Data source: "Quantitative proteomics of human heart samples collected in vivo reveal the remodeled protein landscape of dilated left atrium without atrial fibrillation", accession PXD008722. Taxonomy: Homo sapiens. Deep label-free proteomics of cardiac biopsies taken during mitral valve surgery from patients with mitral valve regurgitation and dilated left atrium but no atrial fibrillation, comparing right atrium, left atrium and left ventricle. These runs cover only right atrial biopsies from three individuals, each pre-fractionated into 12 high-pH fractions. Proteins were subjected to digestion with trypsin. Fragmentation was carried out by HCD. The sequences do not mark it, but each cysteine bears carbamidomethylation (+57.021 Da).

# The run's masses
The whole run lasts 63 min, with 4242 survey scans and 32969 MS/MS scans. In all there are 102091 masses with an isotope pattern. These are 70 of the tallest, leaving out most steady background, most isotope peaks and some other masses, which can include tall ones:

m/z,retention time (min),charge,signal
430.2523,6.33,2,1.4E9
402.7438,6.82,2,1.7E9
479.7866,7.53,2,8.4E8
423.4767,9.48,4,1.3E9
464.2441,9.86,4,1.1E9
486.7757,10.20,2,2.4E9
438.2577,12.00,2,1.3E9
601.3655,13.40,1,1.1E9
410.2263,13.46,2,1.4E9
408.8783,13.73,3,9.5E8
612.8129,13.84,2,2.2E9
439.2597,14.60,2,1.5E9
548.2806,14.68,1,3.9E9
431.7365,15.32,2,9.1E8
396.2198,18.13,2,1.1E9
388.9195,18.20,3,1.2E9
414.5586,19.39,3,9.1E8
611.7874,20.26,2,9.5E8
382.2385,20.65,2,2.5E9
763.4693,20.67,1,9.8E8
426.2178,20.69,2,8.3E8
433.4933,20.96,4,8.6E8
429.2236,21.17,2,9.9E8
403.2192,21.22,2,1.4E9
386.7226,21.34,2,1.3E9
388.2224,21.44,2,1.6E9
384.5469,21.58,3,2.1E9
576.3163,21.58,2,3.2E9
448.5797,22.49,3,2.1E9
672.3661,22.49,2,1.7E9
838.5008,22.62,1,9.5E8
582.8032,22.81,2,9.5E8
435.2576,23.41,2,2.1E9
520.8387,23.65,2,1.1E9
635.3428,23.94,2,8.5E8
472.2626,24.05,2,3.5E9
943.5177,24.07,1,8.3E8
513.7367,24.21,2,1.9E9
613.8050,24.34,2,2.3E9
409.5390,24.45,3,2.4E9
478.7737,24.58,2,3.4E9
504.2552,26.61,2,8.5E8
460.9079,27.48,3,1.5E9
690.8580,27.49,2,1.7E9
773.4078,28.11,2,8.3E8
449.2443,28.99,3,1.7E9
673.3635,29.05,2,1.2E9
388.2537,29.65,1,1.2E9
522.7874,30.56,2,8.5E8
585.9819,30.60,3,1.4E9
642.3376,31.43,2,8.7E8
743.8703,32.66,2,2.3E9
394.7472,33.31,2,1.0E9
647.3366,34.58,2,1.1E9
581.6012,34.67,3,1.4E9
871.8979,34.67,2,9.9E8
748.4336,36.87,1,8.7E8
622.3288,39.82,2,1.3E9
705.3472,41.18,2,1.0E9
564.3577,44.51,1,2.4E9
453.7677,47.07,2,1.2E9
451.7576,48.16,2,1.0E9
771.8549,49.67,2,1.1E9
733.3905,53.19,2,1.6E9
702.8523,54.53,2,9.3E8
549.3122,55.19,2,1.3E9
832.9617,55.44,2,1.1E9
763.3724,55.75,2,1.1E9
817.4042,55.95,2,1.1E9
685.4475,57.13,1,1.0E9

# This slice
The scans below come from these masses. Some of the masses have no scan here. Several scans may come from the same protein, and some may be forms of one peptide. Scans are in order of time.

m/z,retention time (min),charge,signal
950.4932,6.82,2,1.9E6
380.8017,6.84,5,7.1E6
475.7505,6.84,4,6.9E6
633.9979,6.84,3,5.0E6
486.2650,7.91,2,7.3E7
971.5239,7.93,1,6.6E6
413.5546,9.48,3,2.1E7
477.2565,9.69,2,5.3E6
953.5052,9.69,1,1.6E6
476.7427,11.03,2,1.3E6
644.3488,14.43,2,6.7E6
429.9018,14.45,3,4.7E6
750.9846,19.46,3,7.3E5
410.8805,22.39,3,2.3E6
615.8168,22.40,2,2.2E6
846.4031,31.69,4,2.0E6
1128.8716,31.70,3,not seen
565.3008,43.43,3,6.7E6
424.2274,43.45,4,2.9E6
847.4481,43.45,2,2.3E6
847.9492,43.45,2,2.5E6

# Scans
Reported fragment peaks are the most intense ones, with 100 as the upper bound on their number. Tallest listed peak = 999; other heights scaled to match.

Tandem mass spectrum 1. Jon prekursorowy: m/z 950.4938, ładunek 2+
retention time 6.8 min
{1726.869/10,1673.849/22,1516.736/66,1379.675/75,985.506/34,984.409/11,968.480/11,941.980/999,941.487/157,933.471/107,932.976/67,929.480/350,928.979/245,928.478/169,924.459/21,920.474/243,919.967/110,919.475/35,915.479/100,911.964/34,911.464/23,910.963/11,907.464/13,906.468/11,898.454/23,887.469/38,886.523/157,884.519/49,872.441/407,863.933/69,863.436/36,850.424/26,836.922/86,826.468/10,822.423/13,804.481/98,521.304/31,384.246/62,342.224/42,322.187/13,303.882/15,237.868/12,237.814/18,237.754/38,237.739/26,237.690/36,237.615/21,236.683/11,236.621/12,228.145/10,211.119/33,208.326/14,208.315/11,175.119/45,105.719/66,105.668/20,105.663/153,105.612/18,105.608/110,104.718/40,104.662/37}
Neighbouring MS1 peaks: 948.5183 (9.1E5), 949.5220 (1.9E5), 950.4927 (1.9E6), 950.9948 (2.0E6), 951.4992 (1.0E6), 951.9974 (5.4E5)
Rank 1: ARRHPHTEHVQQTFR (prob. 0.90)
Peak labels: 175.12 [y1], 211.12 [b2-NH3], 228.15 [b2], 322.19 [y2], 384.25 [b3], 521.30 [b4], 836.92 [y13++], 863.44 [b14++], 863.93 [b14++ iso1], 898.45 [y7-NH3], 906.47 [y14-NH3++], 915.48 [y7], 941.49 [parent-H2O++], 941.98 [parent-NH3++], 968.48 [b8-NH3], 985.51 [b8], 1379.68 [y11], 1516.74 [y12]

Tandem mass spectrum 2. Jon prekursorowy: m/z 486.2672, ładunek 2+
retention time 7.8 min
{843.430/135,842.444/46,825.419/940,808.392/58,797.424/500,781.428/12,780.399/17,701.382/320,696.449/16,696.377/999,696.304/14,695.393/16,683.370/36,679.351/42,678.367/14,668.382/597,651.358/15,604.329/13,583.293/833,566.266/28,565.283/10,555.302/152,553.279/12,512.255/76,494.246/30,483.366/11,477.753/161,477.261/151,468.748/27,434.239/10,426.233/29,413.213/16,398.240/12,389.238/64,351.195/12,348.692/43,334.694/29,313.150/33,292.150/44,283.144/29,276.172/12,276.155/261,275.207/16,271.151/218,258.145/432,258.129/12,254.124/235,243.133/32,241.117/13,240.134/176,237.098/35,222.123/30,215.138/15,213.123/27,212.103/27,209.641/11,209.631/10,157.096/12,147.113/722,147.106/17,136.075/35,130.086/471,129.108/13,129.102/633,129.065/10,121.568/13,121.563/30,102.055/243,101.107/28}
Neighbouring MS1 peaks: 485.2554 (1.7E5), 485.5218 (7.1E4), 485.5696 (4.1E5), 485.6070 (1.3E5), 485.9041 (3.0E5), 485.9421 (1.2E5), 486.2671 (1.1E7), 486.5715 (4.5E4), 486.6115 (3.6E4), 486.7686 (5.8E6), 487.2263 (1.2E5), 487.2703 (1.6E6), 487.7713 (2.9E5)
Rank 1: NRPGSALEK (prob. 0.99)
Peak labels: 101.11 [imm(K)], 102.06 [imm(E)], 129.10 [y1-H2O], 130.09 [y1-NH3], 147.11 [y1], 215.14 [int(LE-CO)], 243.13 [int(LE)], 254.12 [b2-NH3], 258.15 [y2-H2O], 271.15 [b2], 276.16 [y2], 283.14 [b6-H2O++], 292.15 [b6++], 313.15 [int(PGSA)], 348.69 [b7++], 351.20 [y7++], 389.24 [y3], 413.21 [b8++], 426.23 [int(PGSAL)], 477.26 [parent-H2O++], 477.75 [parent-NH3++], 494.25 [b5-H2O], 512.26 [b5], 555.30 [a6], 565.28 [b6-H2O], 566.27 [b6-NH3], 583.29 [b6], 604.33 [y6], 668.38 [a7], 678.37 [b7-H2O], 679.35 [b7-NH3], 683.37 [y7-H2O], 696.38 [b7], 701.38 [y7], 797.42 [a8], 808.39 [b8-NH3], 825.42 [b8]

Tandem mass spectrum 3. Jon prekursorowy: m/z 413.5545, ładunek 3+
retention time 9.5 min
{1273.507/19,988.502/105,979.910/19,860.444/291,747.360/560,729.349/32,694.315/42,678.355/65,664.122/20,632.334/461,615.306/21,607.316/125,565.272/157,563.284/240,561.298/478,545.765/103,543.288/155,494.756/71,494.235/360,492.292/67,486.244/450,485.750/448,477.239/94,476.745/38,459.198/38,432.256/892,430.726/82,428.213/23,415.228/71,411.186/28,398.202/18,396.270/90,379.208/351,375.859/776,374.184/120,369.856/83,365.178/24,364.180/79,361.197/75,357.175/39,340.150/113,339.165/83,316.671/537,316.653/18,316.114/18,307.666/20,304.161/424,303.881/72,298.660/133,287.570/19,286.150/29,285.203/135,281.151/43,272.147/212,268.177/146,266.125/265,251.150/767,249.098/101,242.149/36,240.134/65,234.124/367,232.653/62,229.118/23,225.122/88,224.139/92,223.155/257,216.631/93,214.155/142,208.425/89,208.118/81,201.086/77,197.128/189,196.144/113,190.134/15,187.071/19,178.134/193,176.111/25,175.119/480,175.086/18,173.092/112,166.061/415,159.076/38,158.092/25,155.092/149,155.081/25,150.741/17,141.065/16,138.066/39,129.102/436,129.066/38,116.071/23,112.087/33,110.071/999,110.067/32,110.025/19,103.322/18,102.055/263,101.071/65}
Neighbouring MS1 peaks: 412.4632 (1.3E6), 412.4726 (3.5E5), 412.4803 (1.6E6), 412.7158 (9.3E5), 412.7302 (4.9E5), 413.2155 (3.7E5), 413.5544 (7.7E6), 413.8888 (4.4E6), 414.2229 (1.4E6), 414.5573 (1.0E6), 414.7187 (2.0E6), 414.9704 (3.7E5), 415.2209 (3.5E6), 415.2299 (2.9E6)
Rank 1: LHQLDAEKER (prob. 0.99)
Peak labels: 101.07 [imm(Q)], 102.06 [imm(E)], 110.07 [imm(H)], 112.09 [imm(R-NH3)], 158.09 [y1-NH3], 159.08 [int(DA-CO)], 173.09 [int(AE-CO)], 175.12 [y1], 187.07 [int(DA)], 201.09 [int(AE)], 208.12 [y3-NH3++], 214.16 [int(QL-CO)], 216.63 [y3++], 223.16 [a2], 229.12 [int(LD)], 242.15 [int(QL)], 251.15 [b2], 266.13 [int(HQ)], 272.15 [y4-H2O++], 281.15 [y4++], 286.15 [y2-H2O], 304.16 [y2], 307.67 [y5-H2O++], 316.11 [int(DAE)], 316.67 [y5++], 357.18 [int(QLD)], 361.20 [b3-H2O], 365.18 [y6-H2O++], 374.18 [y6++], 375.86 [y9+++], 379.21 [b3], 415.23 [y3-NH3], 428.21 [int(QLDA)], 430.73 [y7++], 432.26 [y3], 485.75 [y8-H2O++], 486.24 [y8-NH3++], 492.29 [b4], 494.24 [int(HQLD)], 494.76 [y8++], 543.29 [y4-H2O], 561.30 [y4], 563.28 [y9++], 607.32 [b5], 615.31 [y5-NH3], 632.33 [y5], 678.36 [b6], 729.35 [y6-H2O], 747.36 [y6], 860.44 [y7], 988.50 [y8]

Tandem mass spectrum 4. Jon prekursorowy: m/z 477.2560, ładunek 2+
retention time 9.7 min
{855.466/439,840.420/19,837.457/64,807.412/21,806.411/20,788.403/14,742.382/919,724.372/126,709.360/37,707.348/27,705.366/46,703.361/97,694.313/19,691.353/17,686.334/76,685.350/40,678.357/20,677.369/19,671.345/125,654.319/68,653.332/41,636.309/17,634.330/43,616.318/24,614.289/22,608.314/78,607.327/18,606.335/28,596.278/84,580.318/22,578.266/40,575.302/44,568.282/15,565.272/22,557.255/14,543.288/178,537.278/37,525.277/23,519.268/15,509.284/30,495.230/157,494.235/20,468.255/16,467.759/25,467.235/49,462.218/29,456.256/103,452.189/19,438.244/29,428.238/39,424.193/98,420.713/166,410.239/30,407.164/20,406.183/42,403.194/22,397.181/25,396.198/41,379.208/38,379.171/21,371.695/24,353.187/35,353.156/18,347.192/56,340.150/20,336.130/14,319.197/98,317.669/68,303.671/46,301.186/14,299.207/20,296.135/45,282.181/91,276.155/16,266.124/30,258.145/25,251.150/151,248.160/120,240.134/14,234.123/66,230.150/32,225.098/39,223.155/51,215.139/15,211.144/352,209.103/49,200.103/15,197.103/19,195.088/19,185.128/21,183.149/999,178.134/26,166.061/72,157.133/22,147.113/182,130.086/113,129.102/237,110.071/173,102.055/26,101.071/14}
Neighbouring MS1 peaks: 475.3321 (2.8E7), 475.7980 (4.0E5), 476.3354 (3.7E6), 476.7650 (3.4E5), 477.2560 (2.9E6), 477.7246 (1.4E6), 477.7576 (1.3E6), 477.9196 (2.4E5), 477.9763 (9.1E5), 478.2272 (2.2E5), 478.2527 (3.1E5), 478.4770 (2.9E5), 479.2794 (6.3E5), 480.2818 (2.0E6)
Relative to scan 3, this peptide measures about 285.14 Da lighter. The peaks in common include that scan's b2, b3 and b6. Moved by the same mass: that scan's y3 to 147.11 (y1 here), y4 to 276.16 (y2 here), y5 to 347.19 (y3 here), y6 to 462.22 (y4 here), y7 to 575.30 (y5 here).
Rank 1: LHQLDAEK (prob. 0.99)
Peak labels: 101.07 [imm(Q)], 102.06 [imm(E)], 110.07 [imm(H)], 129.10 [y1-H2O], 130.09 [y1-NH3], 147.11 [y1], 223.16 [a2], 251.15 [b2], 258.15 [y2-H2O], 276.16 [y2], 347.19 [y3], 379.21 [b3], 420.71 [y7++], 462.22 [y4], 468.26 [parent-H2O++], 575.30 [y5], 678.36 [b6], 685.35 [y6-H2O], 686.33 [y6-NH3], 703.36 [y6], 840.42 [y7]

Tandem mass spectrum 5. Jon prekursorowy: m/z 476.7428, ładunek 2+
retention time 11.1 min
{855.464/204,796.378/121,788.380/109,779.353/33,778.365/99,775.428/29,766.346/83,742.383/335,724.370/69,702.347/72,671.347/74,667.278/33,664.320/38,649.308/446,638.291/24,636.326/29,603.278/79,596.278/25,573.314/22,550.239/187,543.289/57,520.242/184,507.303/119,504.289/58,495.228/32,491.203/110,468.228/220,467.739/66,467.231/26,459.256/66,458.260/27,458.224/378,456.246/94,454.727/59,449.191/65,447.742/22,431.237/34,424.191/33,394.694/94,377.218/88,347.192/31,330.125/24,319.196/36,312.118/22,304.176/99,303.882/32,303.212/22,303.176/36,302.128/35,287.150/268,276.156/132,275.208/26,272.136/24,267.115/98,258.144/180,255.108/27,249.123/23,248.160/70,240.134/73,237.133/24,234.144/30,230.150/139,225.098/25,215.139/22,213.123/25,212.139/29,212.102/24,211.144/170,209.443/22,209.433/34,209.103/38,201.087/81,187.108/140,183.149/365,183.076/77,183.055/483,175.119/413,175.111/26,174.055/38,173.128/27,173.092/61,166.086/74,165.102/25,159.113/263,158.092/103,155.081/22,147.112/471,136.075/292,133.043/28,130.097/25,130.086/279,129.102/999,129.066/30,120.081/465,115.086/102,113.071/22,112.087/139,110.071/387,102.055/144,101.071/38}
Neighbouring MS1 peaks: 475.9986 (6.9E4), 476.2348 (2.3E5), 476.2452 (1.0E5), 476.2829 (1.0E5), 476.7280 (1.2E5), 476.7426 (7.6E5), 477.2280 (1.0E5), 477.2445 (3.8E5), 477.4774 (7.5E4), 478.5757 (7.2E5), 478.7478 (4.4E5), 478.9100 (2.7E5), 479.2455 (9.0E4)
Rank 1: FRVTCNR (prob. 0.95)
Peak labels: 112.09 [imm(R-NH3)], 120.08 [imm(F)], 133.04 [imm(C(cam))], 158.09 [y1-NH3], 175.12 [y1], 272.14 [y2-NH3], 287.15 [b2-NH3], 304.18 [b2], 394.69 [y6-NH3++], 449.19 [y3], 467.74 [parent-H2O++], 468.23 [parent-NH3++], 504.29 [b4], 550.24 [y4], 636.33 [a5], 649.31 [y5], 664.32 [b5], 778.37 [b6], 788.38 [y6-NH3]

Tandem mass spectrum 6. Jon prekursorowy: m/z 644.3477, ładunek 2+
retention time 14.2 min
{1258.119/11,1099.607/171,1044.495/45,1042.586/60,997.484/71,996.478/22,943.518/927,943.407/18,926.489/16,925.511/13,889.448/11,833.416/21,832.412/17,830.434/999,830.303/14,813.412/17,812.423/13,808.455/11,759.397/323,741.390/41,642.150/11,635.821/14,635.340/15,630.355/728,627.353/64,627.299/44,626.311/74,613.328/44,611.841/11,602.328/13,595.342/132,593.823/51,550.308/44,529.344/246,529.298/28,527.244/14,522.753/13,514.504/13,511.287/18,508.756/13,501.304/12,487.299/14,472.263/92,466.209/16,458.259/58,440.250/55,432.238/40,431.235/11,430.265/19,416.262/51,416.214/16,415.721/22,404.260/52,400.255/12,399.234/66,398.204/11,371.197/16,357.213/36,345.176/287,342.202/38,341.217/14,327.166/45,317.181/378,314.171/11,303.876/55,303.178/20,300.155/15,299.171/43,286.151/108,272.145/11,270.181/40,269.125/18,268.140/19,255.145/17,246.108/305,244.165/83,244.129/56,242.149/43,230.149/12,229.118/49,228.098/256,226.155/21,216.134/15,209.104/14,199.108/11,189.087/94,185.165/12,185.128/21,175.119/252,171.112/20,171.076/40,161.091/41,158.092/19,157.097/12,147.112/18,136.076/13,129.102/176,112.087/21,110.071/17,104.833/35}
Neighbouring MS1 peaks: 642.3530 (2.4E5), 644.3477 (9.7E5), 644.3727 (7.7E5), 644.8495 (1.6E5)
Rank 1: TSGVIAEPETKR (prob. 0.99)
Peak labels: 112.09 [imm(R-NH3)], 129.10 [int(GV-CO)], 157.10 [int(GV)], 158.09 [y1-NH3], 161.09 [a2], 171.08 [b2-H2O], 175.12 [y1], 185.13 [int(IA)], 189.09 [b2], 228.10 [b3-H2O], 230.15 [int(TK)], 244.13 [int(SGV)], 246.11 [b3], 270.18 [int(GVI)], 314.17 [int(IAE)], 317.18 [a4], 327.17 [b4-H2O], 341.22 [int(GVIA)], 345.18 [b4], 357.21 [int(SGVI)], 371.20 [y6-H2O++], 404.26 [y3], 415.72 [y7++], 430.27 [a5], 440.25 [b5-H2O], 458.26 [b5], 472.26 [y8++], 501.30 [a6], 511.29 [b6-H2O], 529.30 [b6], 550.31 [y10++], 593.82 [y11++], 613.33 [y5-NH3], 630.36 [y5], 635.34 [parent-H2O++], 741.39 [y6-H2O], 759.40 [y6], 812.42 [y7-H2O], 813.41 [y7-NH3], 830.43 [y7], 925.51 [y8-H2O], 926.49 [y8-NH3], 943.52 [y8], 1042.59 [y9], 1099.61 [y10]

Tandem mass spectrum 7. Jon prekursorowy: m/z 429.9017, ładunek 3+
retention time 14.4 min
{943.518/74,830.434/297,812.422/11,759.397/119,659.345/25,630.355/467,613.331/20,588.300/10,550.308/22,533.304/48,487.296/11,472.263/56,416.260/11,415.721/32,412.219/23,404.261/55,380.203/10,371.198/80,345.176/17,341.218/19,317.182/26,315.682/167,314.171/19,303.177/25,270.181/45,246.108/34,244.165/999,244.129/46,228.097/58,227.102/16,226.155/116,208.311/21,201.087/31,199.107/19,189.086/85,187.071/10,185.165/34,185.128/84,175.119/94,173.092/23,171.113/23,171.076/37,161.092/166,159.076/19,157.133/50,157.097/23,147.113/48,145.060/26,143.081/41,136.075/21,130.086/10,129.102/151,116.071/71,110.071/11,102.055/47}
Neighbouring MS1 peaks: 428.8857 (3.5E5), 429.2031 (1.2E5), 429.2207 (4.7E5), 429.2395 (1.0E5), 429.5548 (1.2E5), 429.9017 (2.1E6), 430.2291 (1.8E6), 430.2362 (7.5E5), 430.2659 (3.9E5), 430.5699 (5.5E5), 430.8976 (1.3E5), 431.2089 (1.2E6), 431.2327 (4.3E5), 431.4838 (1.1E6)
The same neutral mass as scan 6, in a different charge state and at about the same time. Shared peaks include scan 6's y3, y5, y6, y7, y7++, y8, y8++ and y10++.
Rank 1: TSGVIAEPETKR (prob. 0.99)
Peak labels: 102.06 [imm(E)], 129.10 [int(GV-CO)], 145.06 [int(SG)], 157.10 [int(GV)], 157.13 [int(IA-CO)], 161.09 [a2], 171.08 [b2-H2O], 173.09 [int(AE-CO)], 175.12 [y1], 185.13 [int(IA)], 189.09 [b2], 199.11 [int(EP-CO)], 201.09 [int(AE)], 227.10 [int(EP)], 228.10 [b3-H2O], 244.13 [int(SGV)], 246.11 [b3], 270.18 [int(GVI)], 314.17 [int(IAE)], 315.68 [y5++], 317.18 [a4], 341.22 [int(GVIA)], 345.18 [b4], 371.20 [y6-H2O++], 380.20 [y6++], 404.26 [y3], 415.72 [y7++], 472.26 [y8++], 533.30 [y4], 550.31 [y10++], 613.33 [y5-NH3], 630.36 [y5], 759.40 [y6], 812.42 [y7-H2O], 830.43 [y7], 943.52 [y8]

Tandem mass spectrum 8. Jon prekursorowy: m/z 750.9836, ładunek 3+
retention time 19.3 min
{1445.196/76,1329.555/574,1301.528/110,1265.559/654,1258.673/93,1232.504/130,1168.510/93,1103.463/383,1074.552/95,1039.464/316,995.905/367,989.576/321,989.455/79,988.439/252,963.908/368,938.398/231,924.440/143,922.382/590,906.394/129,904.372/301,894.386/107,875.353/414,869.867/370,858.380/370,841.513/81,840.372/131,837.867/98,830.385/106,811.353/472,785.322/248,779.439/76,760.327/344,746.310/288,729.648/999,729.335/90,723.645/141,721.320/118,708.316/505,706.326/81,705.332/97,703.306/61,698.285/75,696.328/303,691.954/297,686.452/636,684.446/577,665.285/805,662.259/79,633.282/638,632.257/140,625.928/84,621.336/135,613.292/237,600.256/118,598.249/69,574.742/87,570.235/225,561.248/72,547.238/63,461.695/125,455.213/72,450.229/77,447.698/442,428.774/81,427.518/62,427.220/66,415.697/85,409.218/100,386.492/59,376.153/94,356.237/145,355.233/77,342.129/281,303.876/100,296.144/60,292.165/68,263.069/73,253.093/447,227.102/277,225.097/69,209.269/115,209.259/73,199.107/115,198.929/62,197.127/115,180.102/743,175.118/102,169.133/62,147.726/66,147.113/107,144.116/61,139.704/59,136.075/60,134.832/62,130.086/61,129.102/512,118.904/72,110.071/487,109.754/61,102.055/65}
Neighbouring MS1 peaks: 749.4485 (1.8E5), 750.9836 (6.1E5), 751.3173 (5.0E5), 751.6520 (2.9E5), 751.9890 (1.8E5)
Rank 1: LM(ox)DHGQSHPEDIDM(ox)YSTRS (prob. 0.99)
Peak labels: 102.06 [imm(E)], 110.07 [imm(H)], 136.08 [imm(Y)], 197.13 [b2-CH4SO], 342.13 [int(PED)], 376.15 [b3], 450.23 [y4], 455.21 [int(PEDI)], 461.70 [b8++], 570.24 [b5], 574.74 [b10++], 613.29 [y5], 632.26 [b11++], 633.28 [y11-CH4SO++], 665.29 [y11++], 696.33 [y6-CH4SO], 698.29 [b6], 721.32 [b7-CH4SO], 729.65 [parent-CH4SO+++], 746.31 [b13++], 760.33 [y6], 785.32 [b7], 811.35 [y7-CH4SO], 837.87 [y15-CH4SO++], 858.38 [b8-CH4SO], 869.87 [y15++], 875.35 [y7], 894.39 [a8], 904.37 [b8-H2O], 906.39 [y16-CH4SO++], 922.38 [b8], 924.44 [y8-CH4SO], 938.40 [y16++], 963.91 [y17-CH4SO++], 988.44 [y8], 995.91 [y17++], 1039.46 [y9-CH4SO], 1103.46 [y9], 1168.51 [y10-CH4SO], 1232.50 [y10], 1265.56 [y11-CH4SO], 1329.56 [y11]

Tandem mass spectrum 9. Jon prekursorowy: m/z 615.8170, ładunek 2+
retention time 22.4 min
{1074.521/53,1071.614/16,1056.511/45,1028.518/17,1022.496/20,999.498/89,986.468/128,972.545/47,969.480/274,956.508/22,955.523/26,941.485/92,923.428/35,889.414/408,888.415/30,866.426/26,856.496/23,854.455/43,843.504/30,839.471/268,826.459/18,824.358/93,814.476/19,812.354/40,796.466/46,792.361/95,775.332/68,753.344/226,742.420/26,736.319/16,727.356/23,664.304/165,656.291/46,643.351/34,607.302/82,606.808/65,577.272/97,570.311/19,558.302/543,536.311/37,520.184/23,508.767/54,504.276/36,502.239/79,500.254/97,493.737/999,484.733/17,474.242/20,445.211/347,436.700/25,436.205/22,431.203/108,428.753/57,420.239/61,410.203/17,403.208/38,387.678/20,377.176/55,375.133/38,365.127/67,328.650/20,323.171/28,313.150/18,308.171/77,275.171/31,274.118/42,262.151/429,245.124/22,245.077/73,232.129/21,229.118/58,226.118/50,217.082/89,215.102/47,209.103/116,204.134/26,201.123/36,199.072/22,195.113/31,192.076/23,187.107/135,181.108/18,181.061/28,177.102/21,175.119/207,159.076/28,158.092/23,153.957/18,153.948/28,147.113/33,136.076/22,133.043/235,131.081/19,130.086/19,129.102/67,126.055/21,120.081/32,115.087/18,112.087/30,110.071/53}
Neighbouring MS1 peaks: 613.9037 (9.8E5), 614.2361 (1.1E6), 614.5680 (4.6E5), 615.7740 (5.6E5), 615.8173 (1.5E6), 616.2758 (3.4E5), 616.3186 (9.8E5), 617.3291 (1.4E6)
Rank 1: DVCPVRLESR (prob. 0.99)
Peak labels: 112.09 [imm(R-NH3)], 133.04 [imm(C(cam))], 158.09 [y1-NH3], 175.12 [y1], 187.11 [a2], 215.10 [b2], 245.12 [y2-NH3], 262.15 [y2], 375.13 [b3], 420.24 [y7-NH3++], 428.75 [y7++], 500.25 [y8-NH3++], 504.28 [y4], 508.77 [y8++], 558.30 [y9++], 606.81 [parent-H2O++], 607.30 [parent-NH3++], 643.35 [y5-NH3], 727.36 [b6], 742.42 [y6-NH3], 839.47 [y7-NH3], 856.50 [y7], 941.49 [a8], 969.48 [b8], 999.50 [y8-NH3], 1028.52 [a9], 1056.51 [b9]

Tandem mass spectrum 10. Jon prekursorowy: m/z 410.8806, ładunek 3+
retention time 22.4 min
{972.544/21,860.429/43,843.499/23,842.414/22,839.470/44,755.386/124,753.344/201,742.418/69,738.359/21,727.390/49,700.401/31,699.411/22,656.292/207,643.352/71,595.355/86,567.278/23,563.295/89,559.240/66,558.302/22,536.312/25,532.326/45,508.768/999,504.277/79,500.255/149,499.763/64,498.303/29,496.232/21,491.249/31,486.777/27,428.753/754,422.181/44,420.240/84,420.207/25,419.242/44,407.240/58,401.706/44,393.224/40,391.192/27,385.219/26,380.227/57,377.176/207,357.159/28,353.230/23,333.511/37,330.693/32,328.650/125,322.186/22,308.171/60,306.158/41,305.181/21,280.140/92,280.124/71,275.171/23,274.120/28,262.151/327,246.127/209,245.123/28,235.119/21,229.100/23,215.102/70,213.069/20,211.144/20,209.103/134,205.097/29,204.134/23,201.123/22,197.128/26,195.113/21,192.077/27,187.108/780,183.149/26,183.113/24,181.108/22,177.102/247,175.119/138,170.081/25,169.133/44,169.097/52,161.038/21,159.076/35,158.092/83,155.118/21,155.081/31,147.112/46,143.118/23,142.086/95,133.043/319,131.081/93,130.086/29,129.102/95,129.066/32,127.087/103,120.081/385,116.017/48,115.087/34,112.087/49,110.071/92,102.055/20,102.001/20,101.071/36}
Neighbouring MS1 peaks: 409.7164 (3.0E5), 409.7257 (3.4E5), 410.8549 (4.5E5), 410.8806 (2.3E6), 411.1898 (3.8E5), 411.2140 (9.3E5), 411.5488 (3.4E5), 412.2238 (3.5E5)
The same neutral mass as scan 9, at another charge and at about the same time. Shared peaks include that scan's b2, y1, y2, y4, y7++, y8++ and y9++.
Rank 1: DVCPVRLESR (prob. 0.99)
Peak labels: 102.06 [imm(E)], 112.09 [imm(R-NH3)], 133.04 [imm(C(cam))], 158.09 [y1-NH3], 169.13 [int(PV-CO)], 175.12 [y1], 187.11 [a2], 197.13 [int(PV)], 215.10 [b2], 245.12 [y2-NH3], 262.15 [y2], 330.69 [y5++], 353.23 [int(PVR)], 357.16 [int(VCP)], 380.23 [y6++], 391.19 [y3], 420.24 [y7-NH3++], 428.75 [y7++], 498.30 [int(VRLE)], 499.76 [y8-H2O++], 500.26 [y8-NH3++], 504.28 [y4], 508.77 [y8++], 558.30 [y9++], 595.36 [int(PVRLE)], 643.35 [y5-NH3], 742.42 [y6-NH3], 839.47 [y7-NH3]
Likely also present: GFCLPPHCSR, 3+, precursor 410.85. Ions: 205.10 [b2], 422.18 [y3], 559.24 [y4], 656.29 [y5], 753.34 [y6]

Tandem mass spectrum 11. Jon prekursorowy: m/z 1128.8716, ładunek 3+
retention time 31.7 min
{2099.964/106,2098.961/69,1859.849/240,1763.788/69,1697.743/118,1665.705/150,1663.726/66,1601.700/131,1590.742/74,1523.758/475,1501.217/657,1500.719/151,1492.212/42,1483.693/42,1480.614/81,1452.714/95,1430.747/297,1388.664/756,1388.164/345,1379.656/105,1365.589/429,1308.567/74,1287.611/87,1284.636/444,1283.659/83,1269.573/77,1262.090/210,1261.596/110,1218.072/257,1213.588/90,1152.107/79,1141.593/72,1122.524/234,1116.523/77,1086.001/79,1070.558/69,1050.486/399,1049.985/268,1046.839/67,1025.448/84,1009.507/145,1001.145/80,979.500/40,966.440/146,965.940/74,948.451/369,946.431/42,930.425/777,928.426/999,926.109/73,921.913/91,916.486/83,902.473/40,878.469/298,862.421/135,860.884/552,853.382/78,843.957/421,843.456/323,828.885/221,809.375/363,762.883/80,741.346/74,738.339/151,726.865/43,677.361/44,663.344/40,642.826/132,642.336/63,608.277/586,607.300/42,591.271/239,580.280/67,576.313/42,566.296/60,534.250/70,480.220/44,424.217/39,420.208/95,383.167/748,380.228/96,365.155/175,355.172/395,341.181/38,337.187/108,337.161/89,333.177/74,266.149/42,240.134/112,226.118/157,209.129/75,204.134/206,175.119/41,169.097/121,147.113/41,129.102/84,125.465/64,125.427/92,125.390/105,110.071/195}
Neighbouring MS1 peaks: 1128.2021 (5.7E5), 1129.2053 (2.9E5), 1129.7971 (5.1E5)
Rank 1: GSTHPQPGVSPPAAPAAPGPKDGPGETDAFGNSEGK selected as M+2 (prob. 0.99)
Peak labels: 110.07 [imm(H)], 129.10 [y1-H2O], 147.11 [y1], 169.10 [int(PA)], 204.13 [y2], 226.12 [int(PQ)], 240.13 [int(PAA)], 266.15 [int(PPA)], 333.18 [y3], 337.19 [int(PPAA)], 341.18 [int(PKD)], 355.17 [a4], 365.16 [b4-H2O], 380.23 [int(PGPK)], 383.17 [b4], 420.21 [y4], 480.22 [b5], 534.25 [y5], 566.30 [int(PQPGVS)], 580.28 [a6], 591.27 [y6], 607.30 [b13++], 608.28 [b6], 726.87 [b16++], 738.34 [y7], 809.38 [y8], 853.38 [y17++], 921.91 [y19-NH3++], 930.43 [y19++], 948.45 [b10], 965.94 [y20++], 966.44 [y20++ iso1], 1009.51 [b22++], 1025.45 [y10], 1049.99 [y22++], 1050.49 [y22++ iso1], 1122.52 [parent-NH3+++], 1213.59 [b13], 1218.07 [y26++], 1261.60 [y27++], 1262.09 [y27++ iso1], 1284.64 [b14], 1287.61 [b28++], 1308.57 [y13], 1365.59 [y14], 1379.66 [y30-NH3++], 1388.16 [y30++], 1388.66 [y30++ iso1], 1452.71 [b16], 1480.61 [y15], 1492.21 [y32-NH3++], 1500.72 [y32++], 1501.22 [y32++ iso1], 1523.76 [b17], 1859.85 [y19], 2098.96 [y22], 2099.96 [y22 iso1]

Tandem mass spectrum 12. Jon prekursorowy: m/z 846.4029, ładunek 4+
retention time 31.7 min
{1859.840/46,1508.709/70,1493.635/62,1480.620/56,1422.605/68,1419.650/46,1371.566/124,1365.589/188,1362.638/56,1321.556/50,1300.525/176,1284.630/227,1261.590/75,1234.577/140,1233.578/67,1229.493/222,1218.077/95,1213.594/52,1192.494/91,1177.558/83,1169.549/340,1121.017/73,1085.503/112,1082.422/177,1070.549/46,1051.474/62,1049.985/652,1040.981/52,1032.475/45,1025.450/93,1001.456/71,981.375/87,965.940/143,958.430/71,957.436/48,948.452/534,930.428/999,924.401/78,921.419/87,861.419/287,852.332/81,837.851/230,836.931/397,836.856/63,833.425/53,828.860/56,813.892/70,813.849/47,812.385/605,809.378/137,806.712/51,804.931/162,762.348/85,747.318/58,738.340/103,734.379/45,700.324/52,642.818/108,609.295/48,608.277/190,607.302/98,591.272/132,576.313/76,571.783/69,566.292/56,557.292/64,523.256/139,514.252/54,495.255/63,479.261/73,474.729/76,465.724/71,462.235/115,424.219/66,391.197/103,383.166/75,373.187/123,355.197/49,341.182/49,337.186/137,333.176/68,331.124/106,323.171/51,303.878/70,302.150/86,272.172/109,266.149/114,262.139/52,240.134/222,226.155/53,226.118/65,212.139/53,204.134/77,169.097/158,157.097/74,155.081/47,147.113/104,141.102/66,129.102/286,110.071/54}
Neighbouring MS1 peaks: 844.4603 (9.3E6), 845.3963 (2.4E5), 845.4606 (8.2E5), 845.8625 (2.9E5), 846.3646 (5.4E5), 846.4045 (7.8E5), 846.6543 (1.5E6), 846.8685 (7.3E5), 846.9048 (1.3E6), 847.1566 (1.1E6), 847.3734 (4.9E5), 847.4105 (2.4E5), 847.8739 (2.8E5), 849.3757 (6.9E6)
Rank 1: GSTHPQPGVSPPAAPAAPGPKDGPGETDAFGNSEGK (prob. 0.99)
Peak labels: 110.07 [imm(H)], 129.10 [y1-H2O], 141.10 [int(PA-CO)], 147.11 [y1], 155.08 [int(PG)], 157.10 [int(GV)], 169.10 [int(PA)], 204.13 [y2], 226.12 [int(PQ)], 226.16 [int(PK)], 240.13 [int(PAA)], 266.15 [int(PPA)], 323.17 [int(PQP)], 331.12 [int(NSE)], 333.18 [y3], 337.19 [int(PPAA)], 341.18 [int(PKD)], 383.17 [b4], 465.72 [b10-H2O++], 474.73 [b10++], 479.26 [int(PQPGV)], 495.26 [int(PGPKD)], 514.25 [b11-H2O++], 523.26 [b11++], 566.29 [int(PQPGVS)], 571.78 [b12++], 591.27 [y6], 607.30 [b13++], 608.28 [b6], 642.82 [b14++], 700.32 [y22+++], 738.34 [y7], 762.35 [b8], 809.38 [y8], 812.39 [y26+++], 833.43 [a9], 861.42 [b9], 921.42 [y19-H2O++], 924.40 [y9], 930.43 [y19++], 948.45 [b10], 957.44 [y20-NH3++], 965.94 [y20++], 1001.46 [y21++], 1025.45 [y10], 1040.98 [y22-H2O++], 1049.99 [y22++], 1085.50 [y23++], 1121.02 [y24++], 1169.55 [y25++], 1213.59 [b13], 1218.08 [y26++], 1261.59 [y27++], 1284.63 [b14], 1365.59 [y14], 1480.62 [y15], 1859.84 [y19]

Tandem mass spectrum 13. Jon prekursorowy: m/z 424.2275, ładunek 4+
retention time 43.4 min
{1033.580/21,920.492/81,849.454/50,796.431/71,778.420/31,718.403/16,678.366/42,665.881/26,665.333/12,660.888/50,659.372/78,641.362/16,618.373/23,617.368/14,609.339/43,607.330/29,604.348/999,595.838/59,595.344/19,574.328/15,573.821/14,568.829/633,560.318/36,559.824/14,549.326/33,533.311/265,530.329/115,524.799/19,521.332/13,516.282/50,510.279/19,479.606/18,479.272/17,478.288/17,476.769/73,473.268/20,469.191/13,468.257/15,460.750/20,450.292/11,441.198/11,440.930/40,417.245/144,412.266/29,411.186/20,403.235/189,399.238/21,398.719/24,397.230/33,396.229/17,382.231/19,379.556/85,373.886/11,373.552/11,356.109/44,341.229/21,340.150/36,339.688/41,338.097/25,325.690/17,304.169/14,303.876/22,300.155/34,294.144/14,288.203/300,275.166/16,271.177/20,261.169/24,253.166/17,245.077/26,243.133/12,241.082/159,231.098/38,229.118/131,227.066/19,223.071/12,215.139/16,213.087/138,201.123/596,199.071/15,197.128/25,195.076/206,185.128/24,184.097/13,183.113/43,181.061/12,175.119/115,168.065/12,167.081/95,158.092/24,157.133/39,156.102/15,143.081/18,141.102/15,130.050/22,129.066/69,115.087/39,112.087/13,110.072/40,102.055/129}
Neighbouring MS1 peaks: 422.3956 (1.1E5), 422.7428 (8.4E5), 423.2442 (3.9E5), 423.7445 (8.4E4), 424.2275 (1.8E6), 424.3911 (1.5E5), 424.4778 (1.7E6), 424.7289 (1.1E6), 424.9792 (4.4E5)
Rank 1: EEDLAALRHEIELR (prob. 0.99)
Peak labels: 102.06 [a1], 110.07 [imm(H)], 112.09 [imm(R-NH3)], 115.09 [int(AA-CO)], 143.08 [int(AA)], 157.13 [int(LA-CO)], 158.09 [y1-NH3], 175.12 [y1], 185.13 [int(LA)], 201.12 [int(DL-CO)], 215.14 [int(EI-CO)], 227.07 [int(ED-H2O)], 229.12 [int(DL)], 231.10 [a2], 241.08 [b2-H2O], 243.13 [int(EI)], 245.08 [int(ED)], 271.18 [y2-NH3], 288.20 [y2], 300.16 [int(DLA)], 341.23 [int(ALR)], 356.11 [b3-H2O], 379.56 [y9+++], 398.72 [y6++], 399.24 [y3-H2O], 403.24 [y10+++], 412.27 [int(AALR)], 417.25 [y3], 440.93 [y11+++], 468.26 [y7-NH3++], 469.19 [b4-H2O], 476.77 [y7++], 478.29 [int(ALRH)], 479.27 [y12+++], 479.61 [y12+++ iso1], 524.80 [y8-NH3++], 530.33 [y4], 533.31 [y8++], 559.82 [y9-H2O++], 560.32 [y9-NH3++], 568.83 [y9++], 595.34 [y10-H2O++], 595.84 [y10-NH3++], 604.35 [y10++], 641.36 [y5-H2O], 659.37 [y5], 660.89 [y11++], 718.40 [y12++], 778.42 [y6-H2O], 796.43 [y6]

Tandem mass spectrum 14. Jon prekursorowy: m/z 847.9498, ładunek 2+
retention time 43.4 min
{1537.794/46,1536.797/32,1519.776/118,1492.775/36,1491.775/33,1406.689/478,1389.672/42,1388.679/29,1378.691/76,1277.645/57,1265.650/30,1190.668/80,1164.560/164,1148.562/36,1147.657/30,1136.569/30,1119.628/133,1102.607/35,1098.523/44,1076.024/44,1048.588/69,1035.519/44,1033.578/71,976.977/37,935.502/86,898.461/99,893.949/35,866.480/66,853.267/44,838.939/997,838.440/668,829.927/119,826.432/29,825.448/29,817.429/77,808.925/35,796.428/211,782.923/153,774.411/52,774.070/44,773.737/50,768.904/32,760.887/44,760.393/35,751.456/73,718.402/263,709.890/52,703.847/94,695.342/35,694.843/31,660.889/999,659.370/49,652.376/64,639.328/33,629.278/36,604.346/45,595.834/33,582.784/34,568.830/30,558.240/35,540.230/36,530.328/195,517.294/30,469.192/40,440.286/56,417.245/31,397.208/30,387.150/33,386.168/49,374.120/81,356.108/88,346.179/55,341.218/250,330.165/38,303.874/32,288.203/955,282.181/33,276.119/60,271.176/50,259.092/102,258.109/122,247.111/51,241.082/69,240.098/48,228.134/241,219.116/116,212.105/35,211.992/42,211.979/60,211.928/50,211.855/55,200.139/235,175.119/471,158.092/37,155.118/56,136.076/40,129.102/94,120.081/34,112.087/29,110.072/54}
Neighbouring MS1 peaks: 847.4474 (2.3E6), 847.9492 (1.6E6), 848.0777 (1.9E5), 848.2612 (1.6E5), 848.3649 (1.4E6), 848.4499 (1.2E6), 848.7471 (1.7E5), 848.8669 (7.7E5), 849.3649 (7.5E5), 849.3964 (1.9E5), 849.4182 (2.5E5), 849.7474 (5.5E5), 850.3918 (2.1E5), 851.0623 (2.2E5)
Rank 1: EEDLAALRHEIELR selected as M+1 (prob. 0.99)
Peak labels: 110.07 [imm(H)], 112.09 [imm(R-NH3)], 158.09 [y1-NH3], 175.12 [y1], 241.08 [b2-H2O], 259.09 [b2], 271.18 [y2-NH3], 288.20 [y2], 356.11 [b3-H2O], 374.12 [b3], 417.25 [y3], 469.19 [b4-H2O], 530.33 [y4], 540.23 [b5-H2O], 558.24 [b5], 568.83 [y9++], 582.78 [b10++], 595.83 [y10-NH3++], 604.35 [y10++], 629.28 [b6], 639.33 [b11++], 652.38 [y11-NH3++], 659.37 [y5], 660.89 [y11++], 694.84 [b12-H2O++], 695.34 [b12-H2O++ iso1], 703.85 [b12++], 709.89 [y12-NH3++], 718.40 [y12++], 760.39 [b13++], 774.41 [y13-NH3++], 782.92 [y13++], 796.43 [y6], 838.44 [parent-H2O++], 838.94 [parent-NH3++], 898.46 [b8], 935.50 [y7-NH3], 1035.52 [b9], 1048.59 [y8-NH3], 1119.63 [y9-NH3], 1136.57 [a10], 1164.56 [b10], 1190.67 [y10-NH3], 1277.65 [b11], 1378.69 [a12], 1388.68 [b12-H2O], 1389.67 [b12-NH3], 1406.69 [b12], 1491.78 [a13], 1492.78 [a13 iso1], 1519.78 [b13]

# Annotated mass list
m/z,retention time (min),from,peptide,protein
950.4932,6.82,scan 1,ARRHPHTEHVQQTFR,HSPB7
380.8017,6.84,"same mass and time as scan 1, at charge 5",ARRHPHTEHVQQTFR,HSPB7
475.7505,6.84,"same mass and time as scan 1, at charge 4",ARRHPHTEHVQQTFR,HSPB7
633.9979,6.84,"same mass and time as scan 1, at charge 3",ARRHPHTEHVQQTFR,HSPB7
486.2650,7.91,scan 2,NRPGSALEK,UQCRC1
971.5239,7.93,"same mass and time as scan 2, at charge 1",NRPGSALEK,UQCRC1
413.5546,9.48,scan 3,LHQLDAEKER,TPP2
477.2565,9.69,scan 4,LHQLDAEK,TPP2
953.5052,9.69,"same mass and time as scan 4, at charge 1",LHQLDAEK,TPP2
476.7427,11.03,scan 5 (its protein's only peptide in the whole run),FRVTCNR,THUMPD3 (rests on one peptide)
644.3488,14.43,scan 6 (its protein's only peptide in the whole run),TSGVIAEPETKR,PPM1K (rests on one peptide)
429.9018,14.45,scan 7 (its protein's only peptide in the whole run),TSGVIAEPETKR,PPM1K (rests on one peptide)
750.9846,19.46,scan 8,LM(ox)DHGQSHPEDIDM(ox)YSTRS,APOOL
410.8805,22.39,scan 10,DVCPVRLESR,FGL2
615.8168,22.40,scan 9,DVCPVRLESR,FGL2
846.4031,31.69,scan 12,GSTHPQPGVSPPAAPAAPGPKDGPGETDAFGNSEGK,GLS
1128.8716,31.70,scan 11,GSTHPQPGVSPPAAPAAPGPKDGPGETDAFGNSEGK selected as M+2,GLS
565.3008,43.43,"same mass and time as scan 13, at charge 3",EEDLAALRHEIELR,OPA1
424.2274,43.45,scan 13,EEDLAALRHEIELR,OPA1
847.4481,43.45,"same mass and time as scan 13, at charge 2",EEDLAALRHEIELR,OPA1
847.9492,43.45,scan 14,EEDLAALRHEIELR selected as M+1,OPA1

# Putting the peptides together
- Scans 3 and 4: 2 peptides of Tripeptidyl-peptidase 2 (TPP2, P29144). These scans cover residues 1060-1069 of its 1249 residues.